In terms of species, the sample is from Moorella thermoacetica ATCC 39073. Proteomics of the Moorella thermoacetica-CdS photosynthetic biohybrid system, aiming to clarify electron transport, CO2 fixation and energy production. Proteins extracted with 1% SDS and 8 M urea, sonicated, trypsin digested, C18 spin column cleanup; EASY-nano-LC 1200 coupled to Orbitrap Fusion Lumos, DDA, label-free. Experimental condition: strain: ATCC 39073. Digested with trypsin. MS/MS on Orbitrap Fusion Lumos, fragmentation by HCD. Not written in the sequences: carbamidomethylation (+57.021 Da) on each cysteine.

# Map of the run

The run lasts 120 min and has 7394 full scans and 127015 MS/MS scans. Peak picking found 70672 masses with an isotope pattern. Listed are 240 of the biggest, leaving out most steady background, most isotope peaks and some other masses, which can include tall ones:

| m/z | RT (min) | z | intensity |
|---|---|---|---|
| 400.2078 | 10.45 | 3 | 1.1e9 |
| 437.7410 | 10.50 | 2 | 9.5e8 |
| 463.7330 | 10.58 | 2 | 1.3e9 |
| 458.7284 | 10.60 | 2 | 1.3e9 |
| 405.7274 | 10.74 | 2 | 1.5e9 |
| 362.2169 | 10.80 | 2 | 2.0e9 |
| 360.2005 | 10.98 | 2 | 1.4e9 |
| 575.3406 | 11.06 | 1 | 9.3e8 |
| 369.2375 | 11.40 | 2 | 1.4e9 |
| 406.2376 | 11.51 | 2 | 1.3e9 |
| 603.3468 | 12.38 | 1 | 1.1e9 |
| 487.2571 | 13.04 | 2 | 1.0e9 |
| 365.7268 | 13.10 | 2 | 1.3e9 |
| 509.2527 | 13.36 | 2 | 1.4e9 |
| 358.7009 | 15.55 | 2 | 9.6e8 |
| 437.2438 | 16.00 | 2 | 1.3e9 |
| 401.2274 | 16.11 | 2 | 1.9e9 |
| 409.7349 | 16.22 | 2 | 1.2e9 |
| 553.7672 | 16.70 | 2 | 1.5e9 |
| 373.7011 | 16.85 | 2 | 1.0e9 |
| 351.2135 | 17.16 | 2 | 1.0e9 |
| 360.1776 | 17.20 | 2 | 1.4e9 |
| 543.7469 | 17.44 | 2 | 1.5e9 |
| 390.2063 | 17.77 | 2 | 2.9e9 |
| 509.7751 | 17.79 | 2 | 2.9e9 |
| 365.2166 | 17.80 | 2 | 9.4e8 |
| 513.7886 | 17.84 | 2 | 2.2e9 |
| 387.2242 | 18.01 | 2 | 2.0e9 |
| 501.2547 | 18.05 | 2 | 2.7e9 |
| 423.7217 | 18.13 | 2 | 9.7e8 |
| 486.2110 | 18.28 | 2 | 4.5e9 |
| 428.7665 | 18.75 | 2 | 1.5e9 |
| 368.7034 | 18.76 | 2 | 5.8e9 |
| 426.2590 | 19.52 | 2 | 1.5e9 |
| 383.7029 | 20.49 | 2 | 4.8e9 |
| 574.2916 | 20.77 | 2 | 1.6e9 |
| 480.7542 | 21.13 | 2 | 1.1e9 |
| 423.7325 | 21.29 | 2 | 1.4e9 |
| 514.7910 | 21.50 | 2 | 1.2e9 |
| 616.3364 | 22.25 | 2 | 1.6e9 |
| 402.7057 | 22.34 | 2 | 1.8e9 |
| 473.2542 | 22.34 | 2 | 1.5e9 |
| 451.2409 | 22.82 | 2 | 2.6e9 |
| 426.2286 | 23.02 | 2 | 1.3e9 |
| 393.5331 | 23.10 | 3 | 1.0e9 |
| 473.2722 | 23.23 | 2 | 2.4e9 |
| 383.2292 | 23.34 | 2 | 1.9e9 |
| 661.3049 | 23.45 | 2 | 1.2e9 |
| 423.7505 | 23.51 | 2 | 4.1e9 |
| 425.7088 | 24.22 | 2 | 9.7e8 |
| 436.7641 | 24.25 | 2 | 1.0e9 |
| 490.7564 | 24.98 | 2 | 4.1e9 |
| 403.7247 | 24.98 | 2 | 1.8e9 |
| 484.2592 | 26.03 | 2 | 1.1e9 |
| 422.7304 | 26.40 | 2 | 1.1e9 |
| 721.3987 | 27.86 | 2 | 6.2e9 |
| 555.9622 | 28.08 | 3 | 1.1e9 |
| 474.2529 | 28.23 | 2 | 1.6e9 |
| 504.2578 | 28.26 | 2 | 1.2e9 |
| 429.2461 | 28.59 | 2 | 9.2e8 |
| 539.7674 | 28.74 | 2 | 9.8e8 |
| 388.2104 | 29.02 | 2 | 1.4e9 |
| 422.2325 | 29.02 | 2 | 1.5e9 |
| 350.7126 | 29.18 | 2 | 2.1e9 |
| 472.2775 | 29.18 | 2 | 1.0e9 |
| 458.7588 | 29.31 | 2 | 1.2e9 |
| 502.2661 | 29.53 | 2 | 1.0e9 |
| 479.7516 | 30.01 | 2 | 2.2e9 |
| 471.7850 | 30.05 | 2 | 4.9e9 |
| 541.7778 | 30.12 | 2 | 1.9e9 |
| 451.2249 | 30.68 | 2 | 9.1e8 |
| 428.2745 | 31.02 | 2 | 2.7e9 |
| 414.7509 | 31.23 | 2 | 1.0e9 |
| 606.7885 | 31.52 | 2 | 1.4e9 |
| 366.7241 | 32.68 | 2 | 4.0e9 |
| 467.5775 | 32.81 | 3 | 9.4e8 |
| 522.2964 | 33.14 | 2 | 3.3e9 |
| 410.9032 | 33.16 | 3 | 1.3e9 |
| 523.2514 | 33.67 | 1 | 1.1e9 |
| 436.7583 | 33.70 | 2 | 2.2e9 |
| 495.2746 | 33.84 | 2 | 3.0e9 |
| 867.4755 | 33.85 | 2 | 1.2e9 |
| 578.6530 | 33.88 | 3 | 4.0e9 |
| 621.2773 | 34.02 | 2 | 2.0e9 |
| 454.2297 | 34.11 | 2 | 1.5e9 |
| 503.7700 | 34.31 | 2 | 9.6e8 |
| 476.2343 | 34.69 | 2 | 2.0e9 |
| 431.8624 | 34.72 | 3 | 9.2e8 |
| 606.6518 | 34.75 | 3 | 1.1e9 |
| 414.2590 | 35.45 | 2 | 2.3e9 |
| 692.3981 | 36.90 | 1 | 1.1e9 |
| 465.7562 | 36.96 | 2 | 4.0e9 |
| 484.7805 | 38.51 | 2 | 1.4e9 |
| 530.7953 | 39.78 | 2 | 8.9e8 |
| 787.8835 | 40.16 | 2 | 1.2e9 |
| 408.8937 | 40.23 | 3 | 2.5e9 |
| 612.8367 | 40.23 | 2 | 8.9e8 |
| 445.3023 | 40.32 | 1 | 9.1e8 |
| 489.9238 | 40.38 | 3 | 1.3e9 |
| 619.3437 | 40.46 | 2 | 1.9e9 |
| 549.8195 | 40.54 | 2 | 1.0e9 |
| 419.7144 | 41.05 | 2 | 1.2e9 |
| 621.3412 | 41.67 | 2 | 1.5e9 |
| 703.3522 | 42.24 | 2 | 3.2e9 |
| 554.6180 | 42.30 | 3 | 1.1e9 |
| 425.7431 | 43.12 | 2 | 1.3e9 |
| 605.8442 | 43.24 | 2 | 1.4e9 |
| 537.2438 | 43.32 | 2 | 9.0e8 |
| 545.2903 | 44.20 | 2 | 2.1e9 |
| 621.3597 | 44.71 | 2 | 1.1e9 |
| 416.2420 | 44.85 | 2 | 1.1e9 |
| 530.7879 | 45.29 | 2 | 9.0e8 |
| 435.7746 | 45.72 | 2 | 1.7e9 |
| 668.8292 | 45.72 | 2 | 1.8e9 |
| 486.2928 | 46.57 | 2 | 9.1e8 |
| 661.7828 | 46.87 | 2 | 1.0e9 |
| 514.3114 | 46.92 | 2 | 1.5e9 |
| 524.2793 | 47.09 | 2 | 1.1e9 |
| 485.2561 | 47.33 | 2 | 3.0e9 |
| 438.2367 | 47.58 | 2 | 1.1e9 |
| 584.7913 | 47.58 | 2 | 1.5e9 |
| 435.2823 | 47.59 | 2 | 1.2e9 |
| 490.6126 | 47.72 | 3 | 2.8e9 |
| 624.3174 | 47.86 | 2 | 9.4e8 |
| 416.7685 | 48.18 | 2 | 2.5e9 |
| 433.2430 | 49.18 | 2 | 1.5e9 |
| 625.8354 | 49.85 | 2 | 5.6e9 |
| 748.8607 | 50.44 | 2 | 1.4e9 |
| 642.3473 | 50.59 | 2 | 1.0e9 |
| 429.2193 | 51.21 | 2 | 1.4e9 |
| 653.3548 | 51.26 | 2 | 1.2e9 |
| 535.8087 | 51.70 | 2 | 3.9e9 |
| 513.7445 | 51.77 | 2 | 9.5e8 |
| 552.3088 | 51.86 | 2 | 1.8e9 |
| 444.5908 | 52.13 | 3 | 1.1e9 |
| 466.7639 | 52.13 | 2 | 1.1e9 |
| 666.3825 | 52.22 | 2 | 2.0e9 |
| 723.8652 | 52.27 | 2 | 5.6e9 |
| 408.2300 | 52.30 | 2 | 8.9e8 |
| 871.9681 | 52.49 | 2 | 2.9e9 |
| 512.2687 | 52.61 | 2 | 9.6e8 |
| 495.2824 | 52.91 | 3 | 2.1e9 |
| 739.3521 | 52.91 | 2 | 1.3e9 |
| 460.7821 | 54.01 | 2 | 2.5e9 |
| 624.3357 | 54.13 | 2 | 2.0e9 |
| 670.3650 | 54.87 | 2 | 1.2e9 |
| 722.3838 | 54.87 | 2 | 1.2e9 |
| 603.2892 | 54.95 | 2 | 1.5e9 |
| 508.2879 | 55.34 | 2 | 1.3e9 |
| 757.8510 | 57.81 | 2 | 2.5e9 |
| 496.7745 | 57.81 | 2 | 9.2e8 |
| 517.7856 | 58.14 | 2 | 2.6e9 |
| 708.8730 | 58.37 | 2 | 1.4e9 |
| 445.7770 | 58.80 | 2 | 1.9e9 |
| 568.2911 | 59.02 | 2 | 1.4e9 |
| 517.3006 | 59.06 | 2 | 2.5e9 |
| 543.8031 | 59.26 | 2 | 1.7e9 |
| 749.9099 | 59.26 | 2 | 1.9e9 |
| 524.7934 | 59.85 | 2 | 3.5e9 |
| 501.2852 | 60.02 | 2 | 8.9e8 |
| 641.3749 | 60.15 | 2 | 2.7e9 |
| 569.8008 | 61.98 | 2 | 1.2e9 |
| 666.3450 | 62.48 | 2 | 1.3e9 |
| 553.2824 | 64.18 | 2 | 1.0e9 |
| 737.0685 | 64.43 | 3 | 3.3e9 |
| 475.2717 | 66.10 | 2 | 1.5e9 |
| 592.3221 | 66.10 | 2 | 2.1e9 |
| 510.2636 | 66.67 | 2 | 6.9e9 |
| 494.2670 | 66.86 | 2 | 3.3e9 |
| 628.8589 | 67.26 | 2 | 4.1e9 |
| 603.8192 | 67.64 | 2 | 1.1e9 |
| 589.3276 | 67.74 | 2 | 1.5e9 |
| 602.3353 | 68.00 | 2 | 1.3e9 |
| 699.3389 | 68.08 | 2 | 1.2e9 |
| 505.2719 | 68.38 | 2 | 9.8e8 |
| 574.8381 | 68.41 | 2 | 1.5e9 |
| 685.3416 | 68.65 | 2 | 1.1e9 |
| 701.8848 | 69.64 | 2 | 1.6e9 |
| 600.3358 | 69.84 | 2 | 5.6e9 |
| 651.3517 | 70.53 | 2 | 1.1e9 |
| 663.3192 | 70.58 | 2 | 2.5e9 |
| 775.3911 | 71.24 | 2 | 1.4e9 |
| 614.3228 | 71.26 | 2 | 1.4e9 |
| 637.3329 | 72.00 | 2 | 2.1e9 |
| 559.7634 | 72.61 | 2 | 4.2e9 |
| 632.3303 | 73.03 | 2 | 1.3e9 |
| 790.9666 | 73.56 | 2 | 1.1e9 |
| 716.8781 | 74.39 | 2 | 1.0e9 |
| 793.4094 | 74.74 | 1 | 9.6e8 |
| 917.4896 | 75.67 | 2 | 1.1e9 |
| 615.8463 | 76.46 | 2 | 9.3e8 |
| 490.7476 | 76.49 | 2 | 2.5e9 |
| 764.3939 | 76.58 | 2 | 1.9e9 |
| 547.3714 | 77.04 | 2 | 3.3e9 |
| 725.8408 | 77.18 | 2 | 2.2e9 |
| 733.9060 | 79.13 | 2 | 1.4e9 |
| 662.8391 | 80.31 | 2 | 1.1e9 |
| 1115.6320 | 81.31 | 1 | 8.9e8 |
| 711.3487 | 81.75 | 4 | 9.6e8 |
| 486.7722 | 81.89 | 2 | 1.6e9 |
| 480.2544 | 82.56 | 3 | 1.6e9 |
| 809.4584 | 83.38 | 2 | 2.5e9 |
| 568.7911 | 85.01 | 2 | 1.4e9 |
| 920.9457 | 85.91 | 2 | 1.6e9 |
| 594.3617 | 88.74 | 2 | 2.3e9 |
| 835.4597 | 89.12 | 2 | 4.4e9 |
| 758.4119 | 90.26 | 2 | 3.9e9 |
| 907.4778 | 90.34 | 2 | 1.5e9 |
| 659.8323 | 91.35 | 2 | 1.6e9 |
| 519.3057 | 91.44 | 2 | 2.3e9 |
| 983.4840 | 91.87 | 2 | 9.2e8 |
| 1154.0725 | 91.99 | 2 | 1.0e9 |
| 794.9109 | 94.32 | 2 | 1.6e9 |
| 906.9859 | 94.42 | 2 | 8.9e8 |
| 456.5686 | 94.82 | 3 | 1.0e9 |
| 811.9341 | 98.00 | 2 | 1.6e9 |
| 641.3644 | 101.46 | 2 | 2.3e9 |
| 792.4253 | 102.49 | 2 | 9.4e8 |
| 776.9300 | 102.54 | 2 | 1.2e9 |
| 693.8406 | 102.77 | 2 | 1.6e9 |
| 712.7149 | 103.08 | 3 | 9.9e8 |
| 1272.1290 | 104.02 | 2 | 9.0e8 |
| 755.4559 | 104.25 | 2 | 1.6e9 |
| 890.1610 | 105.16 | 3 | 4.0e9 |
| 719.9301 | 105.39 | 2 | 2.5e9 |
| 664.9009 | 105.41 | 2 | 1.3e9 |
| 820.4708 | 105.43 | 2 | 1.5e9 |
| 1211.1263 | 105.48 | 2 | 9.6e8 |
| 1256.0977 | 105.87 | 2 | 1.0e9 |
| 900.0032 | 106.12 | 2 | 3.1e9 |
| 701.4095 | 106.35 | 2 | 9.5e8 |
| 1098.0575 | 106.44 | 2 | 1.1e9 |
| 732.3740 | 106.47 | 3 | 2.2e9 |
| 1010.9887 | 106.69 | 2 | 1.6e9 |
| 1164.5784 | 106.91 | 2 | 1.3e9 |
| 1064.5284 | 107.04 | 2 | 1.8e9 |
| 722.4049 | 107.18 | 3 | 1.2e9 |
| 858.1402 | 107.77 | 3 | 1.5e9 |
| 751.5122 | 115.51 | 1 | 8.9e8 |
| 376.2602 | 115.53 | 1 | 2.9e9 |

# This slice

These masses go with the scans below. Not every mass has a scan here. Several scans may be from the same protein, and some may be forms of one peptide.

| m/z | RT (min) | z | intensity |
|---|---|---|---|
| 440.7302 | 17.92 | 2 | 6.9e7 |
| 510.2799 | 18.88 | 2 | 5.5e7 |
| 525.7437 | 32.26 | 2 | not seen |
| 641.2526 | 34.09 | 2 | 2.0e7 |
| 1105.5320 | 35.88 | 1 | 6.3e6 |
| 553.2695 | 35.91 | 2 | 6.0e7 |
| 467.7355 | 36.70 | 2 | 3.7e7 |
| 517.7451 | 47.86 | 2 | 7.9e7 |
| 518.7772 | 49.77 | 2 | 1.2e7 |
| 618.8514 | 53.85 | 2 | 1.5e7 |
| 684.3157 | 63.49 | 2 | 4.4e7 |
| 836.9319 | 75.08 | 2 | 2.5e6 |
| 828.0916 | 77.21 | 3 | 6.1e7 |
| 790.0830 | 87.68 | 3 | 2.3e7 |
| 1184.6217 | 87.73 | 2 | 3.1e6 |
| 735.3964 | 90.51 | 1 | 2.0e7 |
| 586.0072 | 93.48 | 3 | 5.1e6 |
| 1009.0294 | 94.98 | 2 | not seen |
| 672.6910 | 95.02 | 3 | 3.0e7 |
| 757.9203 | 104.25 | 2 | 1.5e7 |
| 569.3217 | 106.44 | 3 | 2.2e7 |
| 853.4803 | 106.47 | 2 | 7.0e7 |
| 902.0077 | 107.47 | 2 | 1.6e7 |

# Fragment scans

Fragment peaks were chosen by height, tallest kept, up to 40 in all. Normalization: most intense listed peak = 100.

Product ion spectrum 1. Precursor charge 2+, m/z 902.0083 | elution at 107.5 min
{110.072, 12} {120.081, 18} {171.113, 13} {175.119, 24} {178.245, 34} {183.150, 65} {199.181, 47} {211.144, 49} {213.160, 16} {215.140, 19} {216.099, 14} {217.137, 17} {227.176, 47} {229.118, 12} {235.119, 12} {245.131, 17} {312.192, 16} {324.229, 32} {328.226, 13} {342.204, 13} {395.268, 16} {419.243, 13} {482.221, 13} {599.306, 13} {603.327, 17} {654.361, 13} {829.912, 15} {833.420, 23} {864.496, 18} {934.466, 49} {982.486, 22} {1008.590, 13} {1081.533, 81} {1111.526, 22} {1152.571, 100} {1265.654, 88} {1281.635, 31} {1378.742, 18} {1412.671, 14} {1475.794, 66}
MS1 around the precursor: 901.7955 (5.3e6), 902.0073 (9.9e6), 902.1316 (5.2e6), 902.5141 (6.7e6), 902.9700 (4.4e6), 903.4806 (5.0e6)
Match: LLTPILAFTTEEIWR - high
Protein: Isoleucine--tRNA ligase (ileS, Q2RK59)
Annotated peaks: imm F = 120.081 | y1 = 175.119 | internal PI-CO = 183.150 | a2 = 199.181 | internal PI = 211.144 | internal LT = 215.140 | b2 = 227.176 | internal LTP = 312.192 | internal PIL = 324.229 | b3 = 328.226 | internal PILA = 395.268 | y4 = 603.327 | y6 = 833.420 | y7 = 934.466 | y8 = 1081.533 | y9 = 1152.571 | y10 = 1265.654 | y11 = 1378.742 | y12 = 1475.794
Likely also present: MLFMGLEFMGEVPFR, charge 2, m/z 902.43; its peaks: b2 = 245.131 | y3 = 419.243 | y8 = 982.486 | y9 = 1111.526 | y11 = 1281.635 | y12 = 1412.671

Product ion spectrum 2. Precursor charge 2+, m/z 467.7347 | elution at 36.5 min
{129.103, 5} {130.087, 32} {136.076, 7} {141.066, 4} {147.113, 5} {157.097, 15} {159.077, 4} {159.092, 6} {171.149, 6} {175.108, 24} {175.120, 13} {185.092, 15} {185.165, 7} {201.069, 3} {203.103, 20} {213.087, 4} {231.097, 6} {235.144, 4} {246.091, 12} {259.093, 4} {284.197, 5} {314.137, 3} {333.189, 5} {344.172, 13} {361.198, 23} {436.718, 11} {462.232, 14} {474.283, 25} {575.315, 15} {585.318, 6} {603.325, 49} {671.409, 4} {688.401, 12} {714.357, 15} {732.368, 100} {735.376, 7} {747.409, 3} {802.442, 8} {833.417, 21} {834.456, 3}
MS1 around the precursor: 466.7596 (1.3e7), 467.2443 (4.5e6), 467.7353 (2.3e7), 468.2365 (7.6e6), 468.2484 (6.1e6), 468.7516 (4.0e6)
Relative to scan 1, the neutral mass is about 868.55 Da lighter. Recurring here: that scan's y1, y4 and y6.
Match: TTEEIWR - high
Protein: Isoleucine--tRNA ligase (ileS, Q2RK59)
Annotated peaks: imm W = 159.092 | a2 = 175.108 | y1 = 175.120 | b2-H2O = 185.092 | b2 = 203.103 | internal TE-H2O = 213.087 | internal TE = 231.097 | internal EE = 259.093 | b3-H2O = 314.137 | y2-NH3 = 344.172 | y2 = 361.198 | y3 = 474.283 | y4-H2O = 585.318 | y4 = 603.325 | y5-H2O = 714.357 | y5 = 732.368 | y6 = 833.417

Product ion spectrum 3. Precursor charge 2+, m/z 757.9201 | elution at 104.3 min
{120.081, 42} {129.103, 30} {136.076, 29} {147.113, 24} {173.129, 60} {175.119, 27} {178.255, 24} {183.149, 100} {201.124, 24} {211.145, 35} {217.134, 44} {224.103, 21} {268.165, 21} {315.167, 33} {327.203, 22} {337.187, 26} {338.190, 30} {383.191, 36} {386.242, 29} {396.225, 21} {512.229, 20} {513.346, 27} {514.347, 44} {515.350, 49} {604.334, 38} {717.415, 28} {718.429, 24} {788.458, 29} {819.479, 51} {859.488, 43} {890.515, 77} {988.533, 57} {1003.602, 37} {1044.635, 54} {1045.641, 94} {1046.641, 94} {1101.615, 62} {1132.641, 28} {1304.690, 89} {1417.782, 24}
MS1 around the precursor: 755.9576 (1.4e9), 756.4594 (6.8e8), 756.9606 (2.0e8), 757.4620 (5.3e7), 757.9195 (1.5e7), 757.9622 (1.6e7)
Match: PLGDELATIMIVSR - low; or PIGDELATIMIVSR - low
These differ only by I and L, which have the same mass.
Protein: Isoleucine--tRNA ligase (ileS, Q2RK59)
Annotated peaks (first sequence): y1 = 175.119 | a2 = 183.149 | b2 = 211.145 | b3 = 268.165 | b4 = 383.191 | y6 = 718.429 | y7 = 819.479 | y8 = 890.515 | y9 = 1003.602 | y10 = 1132.641 | y12 = 1304.690 | y13 = 1417.782

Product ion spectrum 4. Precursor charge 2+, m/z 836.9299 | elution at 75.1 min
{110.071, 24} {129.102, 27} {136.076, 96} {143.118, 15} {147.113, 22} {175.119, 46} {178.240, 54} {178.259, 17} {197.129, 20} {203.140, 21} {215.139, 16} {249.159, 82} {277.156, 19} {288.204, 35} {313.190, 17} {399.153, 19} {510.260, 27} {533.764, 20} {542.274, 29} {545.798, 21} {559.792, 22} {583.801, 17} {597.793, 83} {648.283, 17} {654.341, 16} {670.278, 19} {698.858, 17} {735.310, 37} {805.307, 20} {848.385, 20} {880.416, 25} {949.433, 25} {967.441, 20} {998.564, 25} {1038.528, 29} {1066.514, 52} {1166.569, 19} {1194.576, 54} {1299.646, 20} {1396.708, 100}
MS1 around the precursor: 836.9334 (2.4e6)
Match: YLPGEDDRPISVQLA - low
Protein: Isoleucine--tRNA ligase (ileS, Q2RK59), if the peptide is right
Annotated peaks: imm Y = 136.076 | y2 = 203.140 | a2 = 249.159 | b2 = 277.156 | y3-H2O = 313.190 | internal PGED = 399.153 | internal PGEDDR = 670.278 | y13^2 = 698.858 | y9 = 998.564 | y12 = 1299.646 | y13 = 1396.708

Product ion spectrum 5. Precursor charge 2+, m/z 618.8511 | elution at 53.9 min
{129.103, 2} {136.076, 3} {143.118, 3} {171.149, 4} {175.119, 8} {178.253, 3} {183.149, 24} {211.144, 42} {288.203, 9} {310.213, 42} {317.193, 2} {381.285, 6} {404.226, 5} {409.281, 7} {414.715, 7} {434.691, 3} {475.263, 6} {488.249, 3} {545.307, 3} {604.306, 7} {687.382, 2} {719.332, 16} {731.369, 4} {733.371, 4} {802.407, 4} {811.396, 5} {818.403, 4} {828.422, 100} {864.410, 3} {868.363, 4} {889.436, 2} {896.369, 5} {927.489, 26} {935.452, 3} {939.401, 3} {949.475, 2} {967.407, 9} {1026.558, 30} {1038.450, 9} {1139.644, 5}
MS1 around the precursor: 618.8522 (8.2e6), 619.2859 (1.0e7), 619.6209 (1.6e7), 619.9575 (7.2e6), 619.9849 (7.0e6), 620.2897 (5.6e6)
Match: none found

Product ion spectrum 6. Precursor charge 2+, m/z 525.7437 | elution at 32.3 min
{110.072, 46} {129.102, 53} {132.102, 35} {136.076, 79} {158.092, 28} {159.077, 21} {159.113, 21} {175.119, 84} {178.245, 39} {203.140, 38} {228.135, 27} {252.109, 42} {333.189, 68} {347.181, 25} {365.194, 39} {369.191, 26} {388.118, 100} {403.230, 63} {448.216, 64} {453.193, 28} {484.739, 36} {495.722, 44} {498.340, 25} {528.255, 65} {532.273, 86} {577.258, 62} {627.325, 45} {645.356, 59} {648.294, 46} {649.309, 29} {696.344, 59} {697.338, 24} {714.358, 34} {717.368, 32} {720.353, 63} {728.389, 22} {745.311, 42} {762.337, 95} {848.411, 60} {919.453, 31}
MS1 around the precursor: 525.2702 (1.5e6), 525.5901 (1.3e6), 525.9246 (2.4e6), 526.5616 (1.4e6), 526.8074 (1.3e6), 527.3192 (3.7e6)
Match: EEM(+15.99)LELDR - high
Protein: Isoleucine--tRNA ligase (ileS, Q2RK59)
Annotated peaks: y1-NH3 = 158.092 | y1 = 175.119 | b3-H2O = 388.118 | y3 = 403.230 | y4 = 532.273 | y5 = 645.356 | b6-CH4SO = 697.338 | y6-CH4SO = 728.389

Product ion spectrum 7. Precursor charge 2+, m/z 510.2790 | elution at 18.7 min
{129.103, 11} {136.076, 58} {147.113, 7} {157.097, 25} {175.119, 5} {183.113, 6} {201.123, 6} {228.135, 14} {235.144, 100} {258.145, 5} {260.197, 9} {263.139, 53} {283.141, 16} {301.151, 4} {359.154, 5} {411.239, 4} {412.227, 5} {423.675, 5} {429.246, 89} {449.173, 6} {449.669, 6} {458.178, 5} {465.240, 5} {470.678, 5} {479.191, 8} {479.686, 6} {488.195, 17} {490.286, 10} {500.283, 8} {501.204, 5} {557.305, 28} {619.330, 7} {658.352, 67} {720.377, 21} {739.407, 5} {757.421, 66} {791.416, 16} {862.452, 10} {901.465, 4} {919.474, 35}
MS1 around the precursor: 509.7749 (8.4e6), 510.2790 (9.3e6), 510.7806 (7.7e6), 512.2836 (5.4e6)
Match: VYVTGAPGQK - high
Protein: Isoleucine--tRNA ligase (ileS, Q2RK59)
Annotated peaks: y1-H2O = 129.103 | imm Y = 136.076 | y1 = 147.113 | internal VT-H2O = 183.113 | internal VT = 201.123 | a2 = 235.144 | y2-NH3 = 258.145 | b2 = 263.139 | internal PGQ = 283.141 | y4 = 429.246 | y5 = 500.283 | y6 = 557.305 | y7 = 658.352 | y8-H2O = 739.407 | y8 = 757.421
Likely also present: VGAATETELK, charge 2, m/z 509.77; its peaks: b2 = 157.097 | b3 = 228.135 | y2 = 260.197 | y4 = 490.286 | y5 = 619.330 | y6 = 720.377 | y7 = 791.416 | y8 = 862.452 | y9 = 919.474

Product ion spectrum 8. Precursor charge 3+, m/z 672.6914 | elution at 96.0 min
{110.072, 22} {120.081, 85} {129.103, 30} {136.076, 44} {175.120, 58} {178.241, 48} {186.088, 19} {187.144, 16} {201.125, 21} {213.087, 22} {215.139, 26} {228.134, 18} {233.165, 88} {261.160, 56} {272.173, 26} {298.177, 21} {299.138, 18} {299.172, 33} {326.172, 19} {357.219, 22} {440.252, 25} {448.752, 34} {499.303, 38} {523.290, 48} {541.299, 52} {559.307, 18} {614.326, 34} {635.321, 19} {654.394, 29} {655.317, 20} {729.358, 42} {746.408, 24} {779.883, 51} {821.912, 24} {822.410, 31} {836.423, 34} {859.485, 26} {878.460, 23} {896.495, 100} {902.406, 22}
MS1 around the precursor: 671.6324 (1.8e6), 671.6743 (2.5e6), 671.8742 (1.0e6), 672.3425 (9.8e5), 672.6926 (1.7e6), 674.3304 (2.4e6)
Match: FLLANLADFDPGKDQVPR - fairly high
Protein: Isoleucine--tRNA ligase (ileS, Q2RK59)
Annotated peaks: imm F = 120.081 | y1 = 175.120 | internal AN = 186.088 | internal DP = 213.087 | internal NL = 228.134 | a2 = 233.165 | b2 = 261.160 | y2 = 272.173 | internal LAN = 299.172 | y8^2 = 448.752 | y4 = 499.303 | y5 = 614.326 | b6-H2O = 654.394 | y15^2 = 821.912 | y15^2 isotope = 822.410 | y16^2 = 878.460 | y8 = 896.495

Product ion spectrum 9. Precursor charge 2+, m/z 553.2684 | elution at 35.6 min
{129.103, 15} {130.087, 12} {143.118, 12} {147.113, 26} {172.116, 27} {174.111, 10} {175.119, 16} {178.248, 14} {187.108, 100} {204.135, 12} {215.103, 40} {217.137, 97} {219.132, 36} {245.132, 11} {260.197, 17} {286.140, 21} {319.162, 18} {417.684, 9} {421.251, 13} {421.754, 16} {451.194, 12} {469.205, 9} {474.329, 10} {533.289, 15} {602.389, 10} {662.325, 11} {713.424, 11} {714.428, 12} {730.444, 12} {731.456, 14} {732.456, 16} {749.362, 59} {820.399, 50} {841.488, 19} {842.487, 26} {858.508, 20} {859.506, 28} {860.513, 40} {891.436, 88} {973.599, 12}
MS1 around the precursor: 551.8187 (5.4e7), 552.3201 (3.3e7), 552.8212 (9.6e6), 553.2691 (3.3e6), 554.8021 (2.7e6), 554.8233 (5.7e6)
Match: DVAASENIMR - high
Protein: Isoleucine--tRNA ligase (ileS, Q2RK59)
Annotated peaks: y1 = 175.119 | a2 = 187.108 | b2 = 215.103 | b3 = 286.140 | y4 = 533.289 | y5 = 662.325 | y6 = 749.362 | y7 = 820.399 | y8 = 891.436
Likely also present: MIQQQTLLK, charge 2, m/z 551.82; its peaks: y1 = 147.113 | b2 = 245.132 | y2 = 260.197 | y4 = 474.329 | y5 = 602.389 | y6 = 730.444 | y7 = 858.508

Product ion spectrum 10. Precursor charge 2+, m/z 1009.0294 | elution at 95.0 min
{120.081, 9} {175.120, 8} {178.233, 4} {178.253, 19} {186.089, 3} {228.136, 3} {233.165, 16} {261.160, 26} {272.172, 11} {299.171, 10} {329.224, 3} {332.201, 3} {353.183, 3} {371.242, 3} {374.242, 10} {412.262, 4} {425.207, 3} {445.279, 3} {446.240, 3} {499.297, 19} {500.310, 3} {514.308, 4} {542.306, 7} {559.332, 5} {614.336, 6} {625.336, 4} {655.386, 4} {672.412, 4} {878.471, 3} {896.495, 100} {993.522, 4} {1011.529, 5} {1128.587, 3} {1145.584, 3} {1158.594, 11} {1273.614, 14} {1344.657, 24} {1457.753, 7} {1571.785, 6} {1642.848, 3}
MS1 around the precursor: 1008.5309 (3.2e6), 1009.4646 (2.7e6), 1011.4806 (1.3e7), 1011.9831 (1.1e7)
Match: FLLANLADFDPGKDQVPR picked at isotope +1 - high
Protein: Isoleucine--tRNA ligase (ileS, Q2RK59)
Annotated peaks: imm F = 120.081 | y1 = 175.120 | internal AN = 186.089 | internal NL = 228.136 | a2 = 233.165 | b2 = 261.160 | y2 = 272.172 | internal LAN = 299.171 | y3 = 371.242 | b3 = 374.242 | b4 = 445.279 | y4 = 499.297 | b5-NH3 = 542.306 | b5 = 559.332 | y5 = 614.336 | internal PGKDQV = 625.336 | b6-NH3 = 655.386 | b6 = 672.412 | y16^2 = 878.471 | y8 = 896.495 | y9-H2O = 993.522 | y9 = 1011.529 | y10 = 1158.594 | y11 = 1273.614 | y12 = 1344.657 | y13 = 1457.753 | y14 = 1571.785 | y15 = 1642.848

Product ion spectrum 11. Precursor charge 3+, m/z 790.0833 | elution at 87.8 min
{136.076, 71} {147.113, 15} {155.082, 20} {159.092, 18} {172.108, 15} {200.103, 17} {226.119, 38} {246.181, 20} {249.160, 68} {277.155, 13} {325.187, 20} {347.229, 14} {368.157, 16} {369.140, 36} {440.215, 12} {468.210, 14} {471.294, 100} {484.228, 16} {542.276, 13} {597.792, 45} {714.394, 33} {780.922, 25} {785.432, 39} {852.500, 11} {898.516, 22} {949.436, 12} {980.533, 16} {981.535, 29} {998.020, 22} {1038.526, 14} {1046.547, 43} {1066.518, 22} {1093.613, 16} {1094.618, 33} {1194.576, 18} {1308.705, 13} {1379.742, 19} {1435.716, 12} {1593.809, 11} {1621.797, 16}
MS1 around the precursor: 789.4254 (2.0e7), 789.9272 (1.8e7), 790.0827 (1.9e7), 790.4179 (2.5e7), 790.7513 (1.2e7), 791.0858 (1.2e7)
Match: YLPGEDDRPISVQLAGWPQVK - fairly high
Protein: Isoleucine--tRNA ligase (ileS, Q2RK59)
Annotated peaks: imm Y = 136.076 | y1 = 147.113 | internal PG = 155.082 | imm W = 159.092 | internal PQ = 226.119 | y2 = 246.181 | a2 = 249.160 | b2 = 277.155 | internal PQV = 325.187 | y4 = 471.294 | y6 = 714.394 | y7 = 785.432 | y8 = 898.516 | y19^2 = 1046.547

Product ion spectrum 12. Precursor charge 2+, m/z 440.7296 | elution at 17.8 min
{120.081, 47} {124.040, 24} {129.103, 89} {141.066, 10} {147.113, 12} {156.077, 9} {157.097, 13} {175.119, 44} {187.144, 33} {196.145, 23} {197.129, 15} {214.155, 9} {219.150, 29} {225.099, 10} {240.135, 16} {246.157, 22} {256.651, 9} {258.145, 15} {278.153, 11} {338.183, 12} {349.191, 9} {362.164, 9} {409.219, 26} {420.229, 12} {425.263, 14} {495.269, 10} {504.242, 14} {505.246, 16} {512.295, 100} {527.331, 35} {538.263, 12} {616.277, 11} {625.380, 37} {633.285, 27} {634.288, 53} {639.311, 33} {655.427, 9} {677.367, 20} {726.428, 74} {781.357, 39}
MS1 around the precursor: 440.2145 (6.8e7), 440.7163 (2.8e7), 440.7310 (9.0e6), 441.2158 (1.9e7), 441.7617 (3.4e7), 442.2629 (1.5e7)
Match: QITEAYR - fairly high
Protein: Isoleucine--tRNA ligase (ileS, Q2RK59)
Annotated peaks: y1 = 175.119 | a2 = 214.155 | y2 = 338.183 | y3 = 409.219 | y4 = 538.263 | y5 = 639.311

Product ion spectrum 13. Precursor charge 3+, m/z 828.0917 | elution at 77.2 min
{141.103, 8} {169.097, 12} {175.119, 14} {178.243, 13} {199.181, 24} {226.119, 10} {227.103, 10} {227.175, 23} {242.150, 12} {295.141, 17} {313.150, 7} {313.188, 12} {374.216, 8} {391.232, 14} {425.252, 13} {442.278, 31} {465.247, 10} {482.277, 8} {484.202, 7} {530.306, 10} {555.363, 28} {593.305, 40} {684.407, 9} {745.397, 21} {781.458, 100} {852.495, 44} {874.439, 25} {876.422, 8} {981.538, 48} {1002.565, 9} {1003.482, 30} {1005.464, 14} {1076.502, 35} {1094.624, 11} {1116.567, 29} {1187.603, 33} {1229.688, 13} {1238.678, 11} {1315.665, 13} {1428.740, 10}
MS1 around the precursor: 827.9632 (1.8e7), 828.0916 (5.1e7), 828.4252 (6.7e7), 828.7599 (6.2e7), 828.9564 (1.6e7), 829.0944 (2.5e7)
Match: VDLHQPGEEAPAGSLEAPELPGLR - high
Protein: Isoleucine--tRNA ligase (ileS, Q2RK59)
Annotated peaks: internal AP-CO = 141.103 | internal AP = 169.097 | y1 = 175.119 | internal QP = 226.119 | internal PE = 227.103 | internal PAGS = 313.150 | y7^2 = 391.232 | y4-NH3 = 425.252 | y4 = 442.278 | b4 = 465.247 | internal PGEEA = 484.202 | y5 = 555.363 | b5 = 593.305 | y6 = 684.407 | y7 = 781.458 | y8 = 852.495 | b8 = 876.422 | y9 = 981.538 | b9 = 1005.464 | b10 = 1076.502 | y10 = 1094.624 | y12 = 1238.678
Likely also present: LILQALEESQGVQAR, charge 2, m/z 827.96; its peaks: b2 = 227.175 | y3 = 374.216 | y5 = 530.306 | y7 = 745.397 | y8 = 874.439 | y9 = 1003.482 | y10 = 1116.567 | y11 = 1187.603 | y12 = 1315.665 | y13 = 1428.740

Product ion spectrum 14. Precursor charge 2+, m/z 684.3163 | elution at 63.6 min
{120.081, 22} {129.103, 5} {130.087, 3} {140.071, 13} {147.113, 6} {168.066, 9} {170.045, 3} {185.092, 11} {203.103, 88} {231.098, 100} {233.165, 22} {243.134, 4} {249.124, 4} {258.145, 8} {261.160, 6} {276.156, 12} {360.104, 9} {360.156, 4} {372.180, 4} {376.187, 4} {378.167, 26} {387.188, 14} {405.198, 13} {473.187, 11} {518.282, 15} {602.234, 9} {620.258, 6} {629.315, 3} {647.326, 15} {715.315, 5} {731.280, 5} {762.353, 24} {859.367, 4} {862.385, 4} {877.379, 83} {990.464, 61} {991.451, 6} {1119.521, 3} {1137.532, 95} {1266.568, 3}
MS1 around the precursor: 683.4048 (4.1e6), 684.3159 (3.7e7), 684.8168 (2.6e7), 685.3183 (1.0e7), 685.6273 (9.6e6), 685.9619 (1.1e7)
Match: TEFLDDELEEK - high
Protein: Isoleucine--tRNA ligase (ileS, Q2RK59)
Annotated peaks: imm F = 120.081 | y1-H2O = 129.103 | y1-NH3 = 130.087 | y1 = 147.113 | a2 = 203.103 | b2 = 231.098 | internal FL-CO = 233.165 | internal EL = 243.134 | y2-H2O = 258.145 | internal FL = 261.160 | y2 = 276.156 | internal DDE = 360.104 | b3-H2O = 360.156 | internal ELE = 372.180 | internal FLD = 376.187 | b3 = 378.167 | y3-H2O = 387.188 | y3 = 405.198 | internal LDDE = 473.187 | y4 = 518.282 | y5-H2O = 629.315 | y5 = 647.326 | y6 = 762.353 | y7-H2O = 859.367 | y7 = 877.379 | y8 = 990.464 | y9-H2O = 1119.521 | y9 = 1137.532 | y10 = 1266.568

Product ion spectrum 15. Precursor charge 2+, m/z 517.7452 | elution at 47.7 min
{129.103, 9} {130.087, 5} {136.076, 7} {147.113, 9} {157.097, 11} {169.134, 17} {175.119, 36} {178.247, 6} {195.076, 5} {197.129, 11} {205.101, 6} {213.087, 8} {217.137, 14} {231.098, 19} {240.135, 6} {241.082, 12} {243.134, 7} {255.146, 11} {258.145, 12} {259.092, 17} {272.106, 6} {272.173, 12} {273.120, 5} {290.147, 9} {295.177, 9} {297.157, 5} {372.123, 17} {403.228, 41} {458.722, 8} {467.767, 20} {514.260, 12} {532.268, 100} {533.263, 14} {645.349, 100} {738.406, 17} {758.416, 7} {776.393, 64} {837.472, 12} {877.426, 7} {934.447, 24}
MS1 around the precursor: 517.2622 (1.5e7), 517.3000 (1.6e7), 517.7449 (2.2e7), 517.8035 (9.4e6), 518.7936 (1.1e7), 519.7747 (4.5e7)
Compared with scan 6, the neutral mass is about 16.00 Da lighter. Recurring here: that scan's y1, y3, y4 and y5.
Match: EEMLELDR - high
Protein: Isoleucine--tRNA ligase (ileS, Q2RK59)
Annotated peaks: y1 = 175.119 | a2 = 231.098 | b2-H2O = 241.082 | internal LE = 243.134 | b2 = 259.092 | y2-NH3 = 273.120 | y2 = 290.147 | b3-H2O = 372.123 | y3 = 403.228 | y4-H2O = 514.260 | y4 = 532.268 | y5 = 645.349 | y6 = 776.393

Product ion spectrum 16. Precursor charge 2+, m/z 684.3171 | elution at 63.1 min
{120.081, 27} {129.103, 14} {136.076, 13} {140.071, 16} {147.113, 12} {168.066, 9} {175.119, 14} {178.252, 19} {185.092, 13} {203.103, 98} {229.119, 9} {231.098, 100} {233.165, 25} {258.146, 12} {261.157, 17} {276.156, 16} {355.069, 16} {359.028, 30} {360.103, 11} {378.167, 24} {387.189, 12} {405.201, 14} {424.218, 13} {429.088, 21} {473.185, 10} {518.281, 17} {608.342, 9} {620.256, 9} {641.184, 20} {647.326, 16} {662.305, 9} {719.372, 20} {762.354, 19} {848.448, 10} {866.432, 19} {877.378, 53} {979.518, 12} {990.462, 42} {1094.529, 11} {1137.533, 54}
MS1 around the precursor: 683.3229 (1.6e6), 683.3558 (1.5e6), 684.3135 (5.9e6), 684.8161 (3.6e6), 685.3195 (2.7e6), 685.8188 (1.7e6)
The same precursor as scan 14 and at about the same time. The peaks in common include scan 14's y2, y3, y4, y5, y6, y7, y8 and y9.
Match: TEFLDDELEEK - high
Protein: Isoleucine--tRNA ligase (ileS, Q2RK59)
Annotated peaks: imm F = 120.081 | y1-H2O = 129.103 | y1 = 147.113 | a2 = 203.103 | internal LD = 229.119 | b2 = 231.098 | y2-H2O = 258.146 | y2 = 276.156 | internal DDE = 360.103 | b3 = 378.167 | y3-H2O = 387.189 | y3 = 405.201 | y4 = 518.281 | y5 = 647.326 | y6 = 762.354 | y7 = 877.378 | y8 = 990.462 | y9 = 1137.533

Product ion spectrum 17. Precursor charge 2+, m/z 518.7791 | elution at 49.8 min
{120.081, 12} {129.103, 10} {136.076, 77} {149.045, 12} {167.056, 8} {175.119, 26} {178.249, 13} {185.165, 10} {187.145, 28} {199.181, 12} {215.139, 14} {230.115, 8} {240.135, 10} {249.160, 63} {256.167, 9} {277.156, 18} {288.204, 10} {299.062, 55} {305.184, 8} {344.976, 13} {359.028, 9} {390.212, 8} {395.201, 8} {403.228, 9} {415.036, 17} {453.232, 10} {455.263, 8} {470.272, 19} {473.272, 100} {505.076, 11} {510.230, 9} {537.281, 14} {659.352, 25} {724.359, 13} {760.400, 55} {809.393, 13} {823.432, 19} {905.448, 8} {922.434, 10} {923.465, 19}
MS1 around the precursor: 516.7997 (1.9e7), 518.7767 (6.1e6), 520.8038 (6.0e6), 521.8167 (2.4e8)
Match: LYTWPAASK - high
Protein: Isoleucine--tRNA ligase (ileS, Q2RK59)
Annotated peaks: y1-H2O = 129.103 | imm Y = 136.076 | internal AAS = 230.115 | internal PAA = 240.135 | a2 = 249.160 | b2 = 277.156 | y3 = 305.184 | y8-H2O^2 = 453.232 | y5-H2O = 455.263 | y5 = 473.272 | y6 = 659.352 | y7 = 760.400 | y8-H2O = 905.448 | y8 = 923.465

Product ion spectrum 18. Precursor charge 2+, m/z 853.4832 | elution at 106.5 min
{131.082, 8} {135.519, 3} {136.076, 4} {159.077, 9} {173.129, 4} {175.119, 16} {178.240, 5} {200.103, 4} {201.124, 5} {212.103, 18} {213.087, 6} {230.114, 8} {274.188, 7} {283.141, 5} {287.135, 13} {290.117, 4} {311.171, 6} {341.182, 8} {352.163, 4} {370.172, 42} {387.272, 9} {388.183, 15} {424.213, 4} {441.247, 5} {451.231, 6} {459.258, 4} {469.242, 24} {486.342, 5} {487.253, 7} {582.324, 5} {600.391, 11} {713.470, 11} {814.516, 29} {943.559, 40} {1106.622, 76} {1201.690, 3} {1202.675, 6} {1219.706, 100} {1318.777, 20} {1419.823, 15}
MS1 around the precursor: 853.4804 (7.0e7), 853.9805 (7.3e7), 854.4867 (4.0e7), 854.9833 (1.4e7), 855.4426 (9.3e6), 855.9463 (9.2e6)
Match: SAQTVLYETINVLVR - fairly high
Protein: Isoleucine--tRNA ligase (ileS, Q2RK59)
Annotated peaks: a2 = 131.082 | imm Y = 136.076 | b2 = 159.077 | internal TV-CO = 173.129 | y1 = 175.119 | internal AQ = 200.103 | internal TV = 201.124 | internal QT-H2O = 212.103 | internal QT = 230.114 | y2 = 274.188 | b3 = 287.135 | b4-H2O = 370.172 | y3 = 387.272 | b4 = 388.183 | a5 = 459.258 | b5-H2O = 469.242 | y4 = 486.342 | b5 = 487.253 | b6-H2O = 582.324 | y6 = 713.470 | y7 = 814.516 | y8 = 943.559 | y9 = 1106.622 | y10-H2O = 1201.690 | y10-NH3 = 1202.675 | y10 = 1219.706 | y11 = 1318.777 | y12 = 1419.823

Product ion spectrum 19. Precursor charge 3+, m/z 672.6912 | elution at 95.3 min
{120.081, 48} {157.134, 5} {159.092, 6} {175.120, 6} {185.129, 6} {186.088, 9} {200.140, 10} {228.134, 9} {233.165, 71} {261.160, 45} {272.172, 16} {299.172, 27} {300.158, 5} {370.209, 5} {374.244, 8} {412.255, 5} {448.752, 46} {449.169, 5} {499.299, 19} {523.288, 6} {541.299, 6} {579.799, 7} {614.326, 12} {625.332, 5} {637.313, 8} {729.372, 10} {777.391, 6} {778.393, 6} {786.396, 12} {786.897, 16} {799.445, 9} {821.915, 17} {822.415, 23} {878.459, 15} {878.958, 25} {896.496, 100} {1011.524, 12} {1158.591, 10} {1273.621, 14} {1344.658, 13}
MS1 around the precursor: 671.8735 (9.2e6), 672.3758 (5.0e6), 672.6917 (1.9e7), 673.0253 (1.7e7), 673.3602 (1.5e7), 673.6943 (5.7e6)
The same precursor as scan 8. Recurring here: scan 8's y1, y2, y4, y5, y8, y8^2, y15^2 and y16^2.
Match: FLLANLADFDPGKDQVPR - high
Protein: Isoleucine--tRNA ligase (ileS, Q2RK59)
Annotated peaks: imm F = 120.081 | internal LA-CO = 157.134 | y1 = 175.120 | internal LA = 185.129 | internal AN = 186.088 | internal NL-CO = 200.140 | internal NL = 228.134 | a2 = 233.165 | b2 = 261.160 | y2 = 272.172 | internal LAN = 299.172 | internal LAD = 300.158 | internal ANLA = 370.209 | b3 = 374.244 | internal LLAN = 412.255 | y8^2 = 448.752 | internal ADFD = 449.169 | y4 = 499.299 | y10^2 = 579.799 | y5 = 614.326 | internal PGKDQV = 625.332 | y11^2 = 637.313 | y13^2 = 729.372 | y14-H2O^2 = 777.391 | y14^2 = 786.396 | y14^2 isotope = 786.897 | y7 = 799.445 | y15^2 = 821.915 | y15^2 isotope = 822.415 | y16^2 = 878.459 | y16^2 isotope = 878.958 | y8 = 896.496 | y9 = 1011.524 | y10 = 1158.591 | y11 = 1273.621 | y12 = 1344.658

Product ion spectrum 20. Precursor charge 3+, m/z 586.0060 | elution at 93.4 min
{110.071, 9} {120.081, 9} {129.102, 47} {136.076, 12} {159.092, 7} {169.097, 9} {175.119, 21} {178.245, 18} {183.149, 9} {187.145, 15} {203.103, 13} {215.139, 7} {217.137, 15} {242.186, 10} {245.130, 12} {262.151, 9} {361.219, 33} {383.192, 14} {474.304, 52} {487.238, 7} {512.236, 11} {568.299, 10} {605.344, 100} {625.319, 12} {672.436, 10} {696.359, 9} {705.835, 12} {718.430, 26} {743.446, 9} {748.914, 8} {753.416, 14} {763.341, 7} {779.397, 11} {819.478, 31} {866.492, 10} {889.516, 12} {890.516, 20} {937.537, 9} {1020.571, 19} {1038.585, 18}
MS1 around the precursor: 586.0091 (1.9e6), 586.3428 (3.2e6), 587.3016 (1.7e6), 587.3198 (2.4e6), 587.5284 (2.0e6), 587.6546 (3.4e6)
Match: LKPLGDELATIMIVSR - high
Protein: Isoleucine--tRNA ligase (ileS, Q2RK59)
Annotated peaks: y1 = 175.119 | internal TI-CO = 187.145 | internal TI = 215.139 | internal IM-CO = 217.137 | b2 = 242.186 | internal IM = 245.130 | y2 = 262.151 | y3 = 361.219 | internal PLGD = 383.192 | y4 = 474.304 | internal PLGDE = 512.236 | y5 = 605.344 | internal PLGDEL = 625.319 | y6 = 718.430 | y14-H2O^2 = 748.914 | b7 = 753.416 | y7 = 819.478 | b8 = 866.492 | y8 = 890.516 | b9 = 937.537 | b10-H2O = 1020.571 | b10 = 1038.585

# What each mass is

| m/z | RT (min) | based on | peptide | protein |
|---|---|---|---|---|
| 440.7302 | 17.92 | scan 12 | QITEAYR | ileS |
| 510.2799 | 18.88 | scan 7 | VYVTGAPGQK | ileS |
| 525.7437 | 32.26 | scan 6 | EEM(+15.99)LELDR | ileS |
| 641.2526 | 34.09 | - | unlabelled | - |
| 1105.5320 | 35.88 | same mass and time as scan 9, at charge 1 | DVAASENIMR | ileS |
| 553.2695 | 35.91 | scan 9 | DVAASENIMR | ileS |
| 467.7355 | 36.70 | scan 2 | TTEEIWR | ileS |
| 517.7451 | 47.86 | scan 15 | EEMLELDR | ileS |
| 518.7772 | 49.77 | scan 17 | LYTWPAASK | ileS |
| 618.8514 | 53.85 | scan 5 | unlabelled | - |
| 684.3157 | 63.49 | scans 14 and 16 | TEFLDDELEEK | ileS |
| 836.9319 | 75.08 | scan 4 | YLPGEDDRPISVQLA (uncertain) | ileS, if the peptide is right |
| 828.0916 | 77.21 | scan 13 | VDLHQPGEEAPAGSLEAPELPGLR | ileS |
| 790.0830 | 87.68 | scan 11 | YLPGEDDRPISVQLAGWPQVK | ileS |
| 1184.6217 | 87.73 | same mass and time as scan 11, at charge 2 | YLPGEDDRPISVQLAGWPQVK | ileS |
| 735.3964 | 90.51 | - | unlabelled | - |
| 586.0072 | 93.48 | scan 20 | LKPLGDELATIMIVSR | ileS |
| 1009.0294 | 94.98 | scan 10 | FLLANLADFDPGKDQVPR picked at isotope +1 | ileS |
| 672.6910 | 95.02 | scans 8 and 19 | FLLANLADFDPGKDQVPR | ileS |
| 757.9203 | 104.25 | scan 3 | PLGDELATIMIVSR (I or L uncertain) | ileS |
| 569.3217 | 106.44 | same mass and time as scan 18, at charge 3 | SAQTVLYETINVLVR | ileS |
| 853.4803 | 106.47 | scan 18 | SAQTVLYETINVLVR | ileS |
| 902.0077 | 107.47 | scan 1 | LLTPILAFTTEEIWR | ileS |

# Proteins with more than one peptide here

- Scans 1, 2, 3, 6, 7, 8, 9, 10, 11, 12, 13, 14, 15, 16, 17, 18, 19 and 20: 14 peptides of Isoleucine--tRNA ligase (ileS, Q2RK59). These scans cover residues 631-647, 655-680, 729-737, 741-802 and 846-895 of its 930 residues. Scan 4 may belong here too.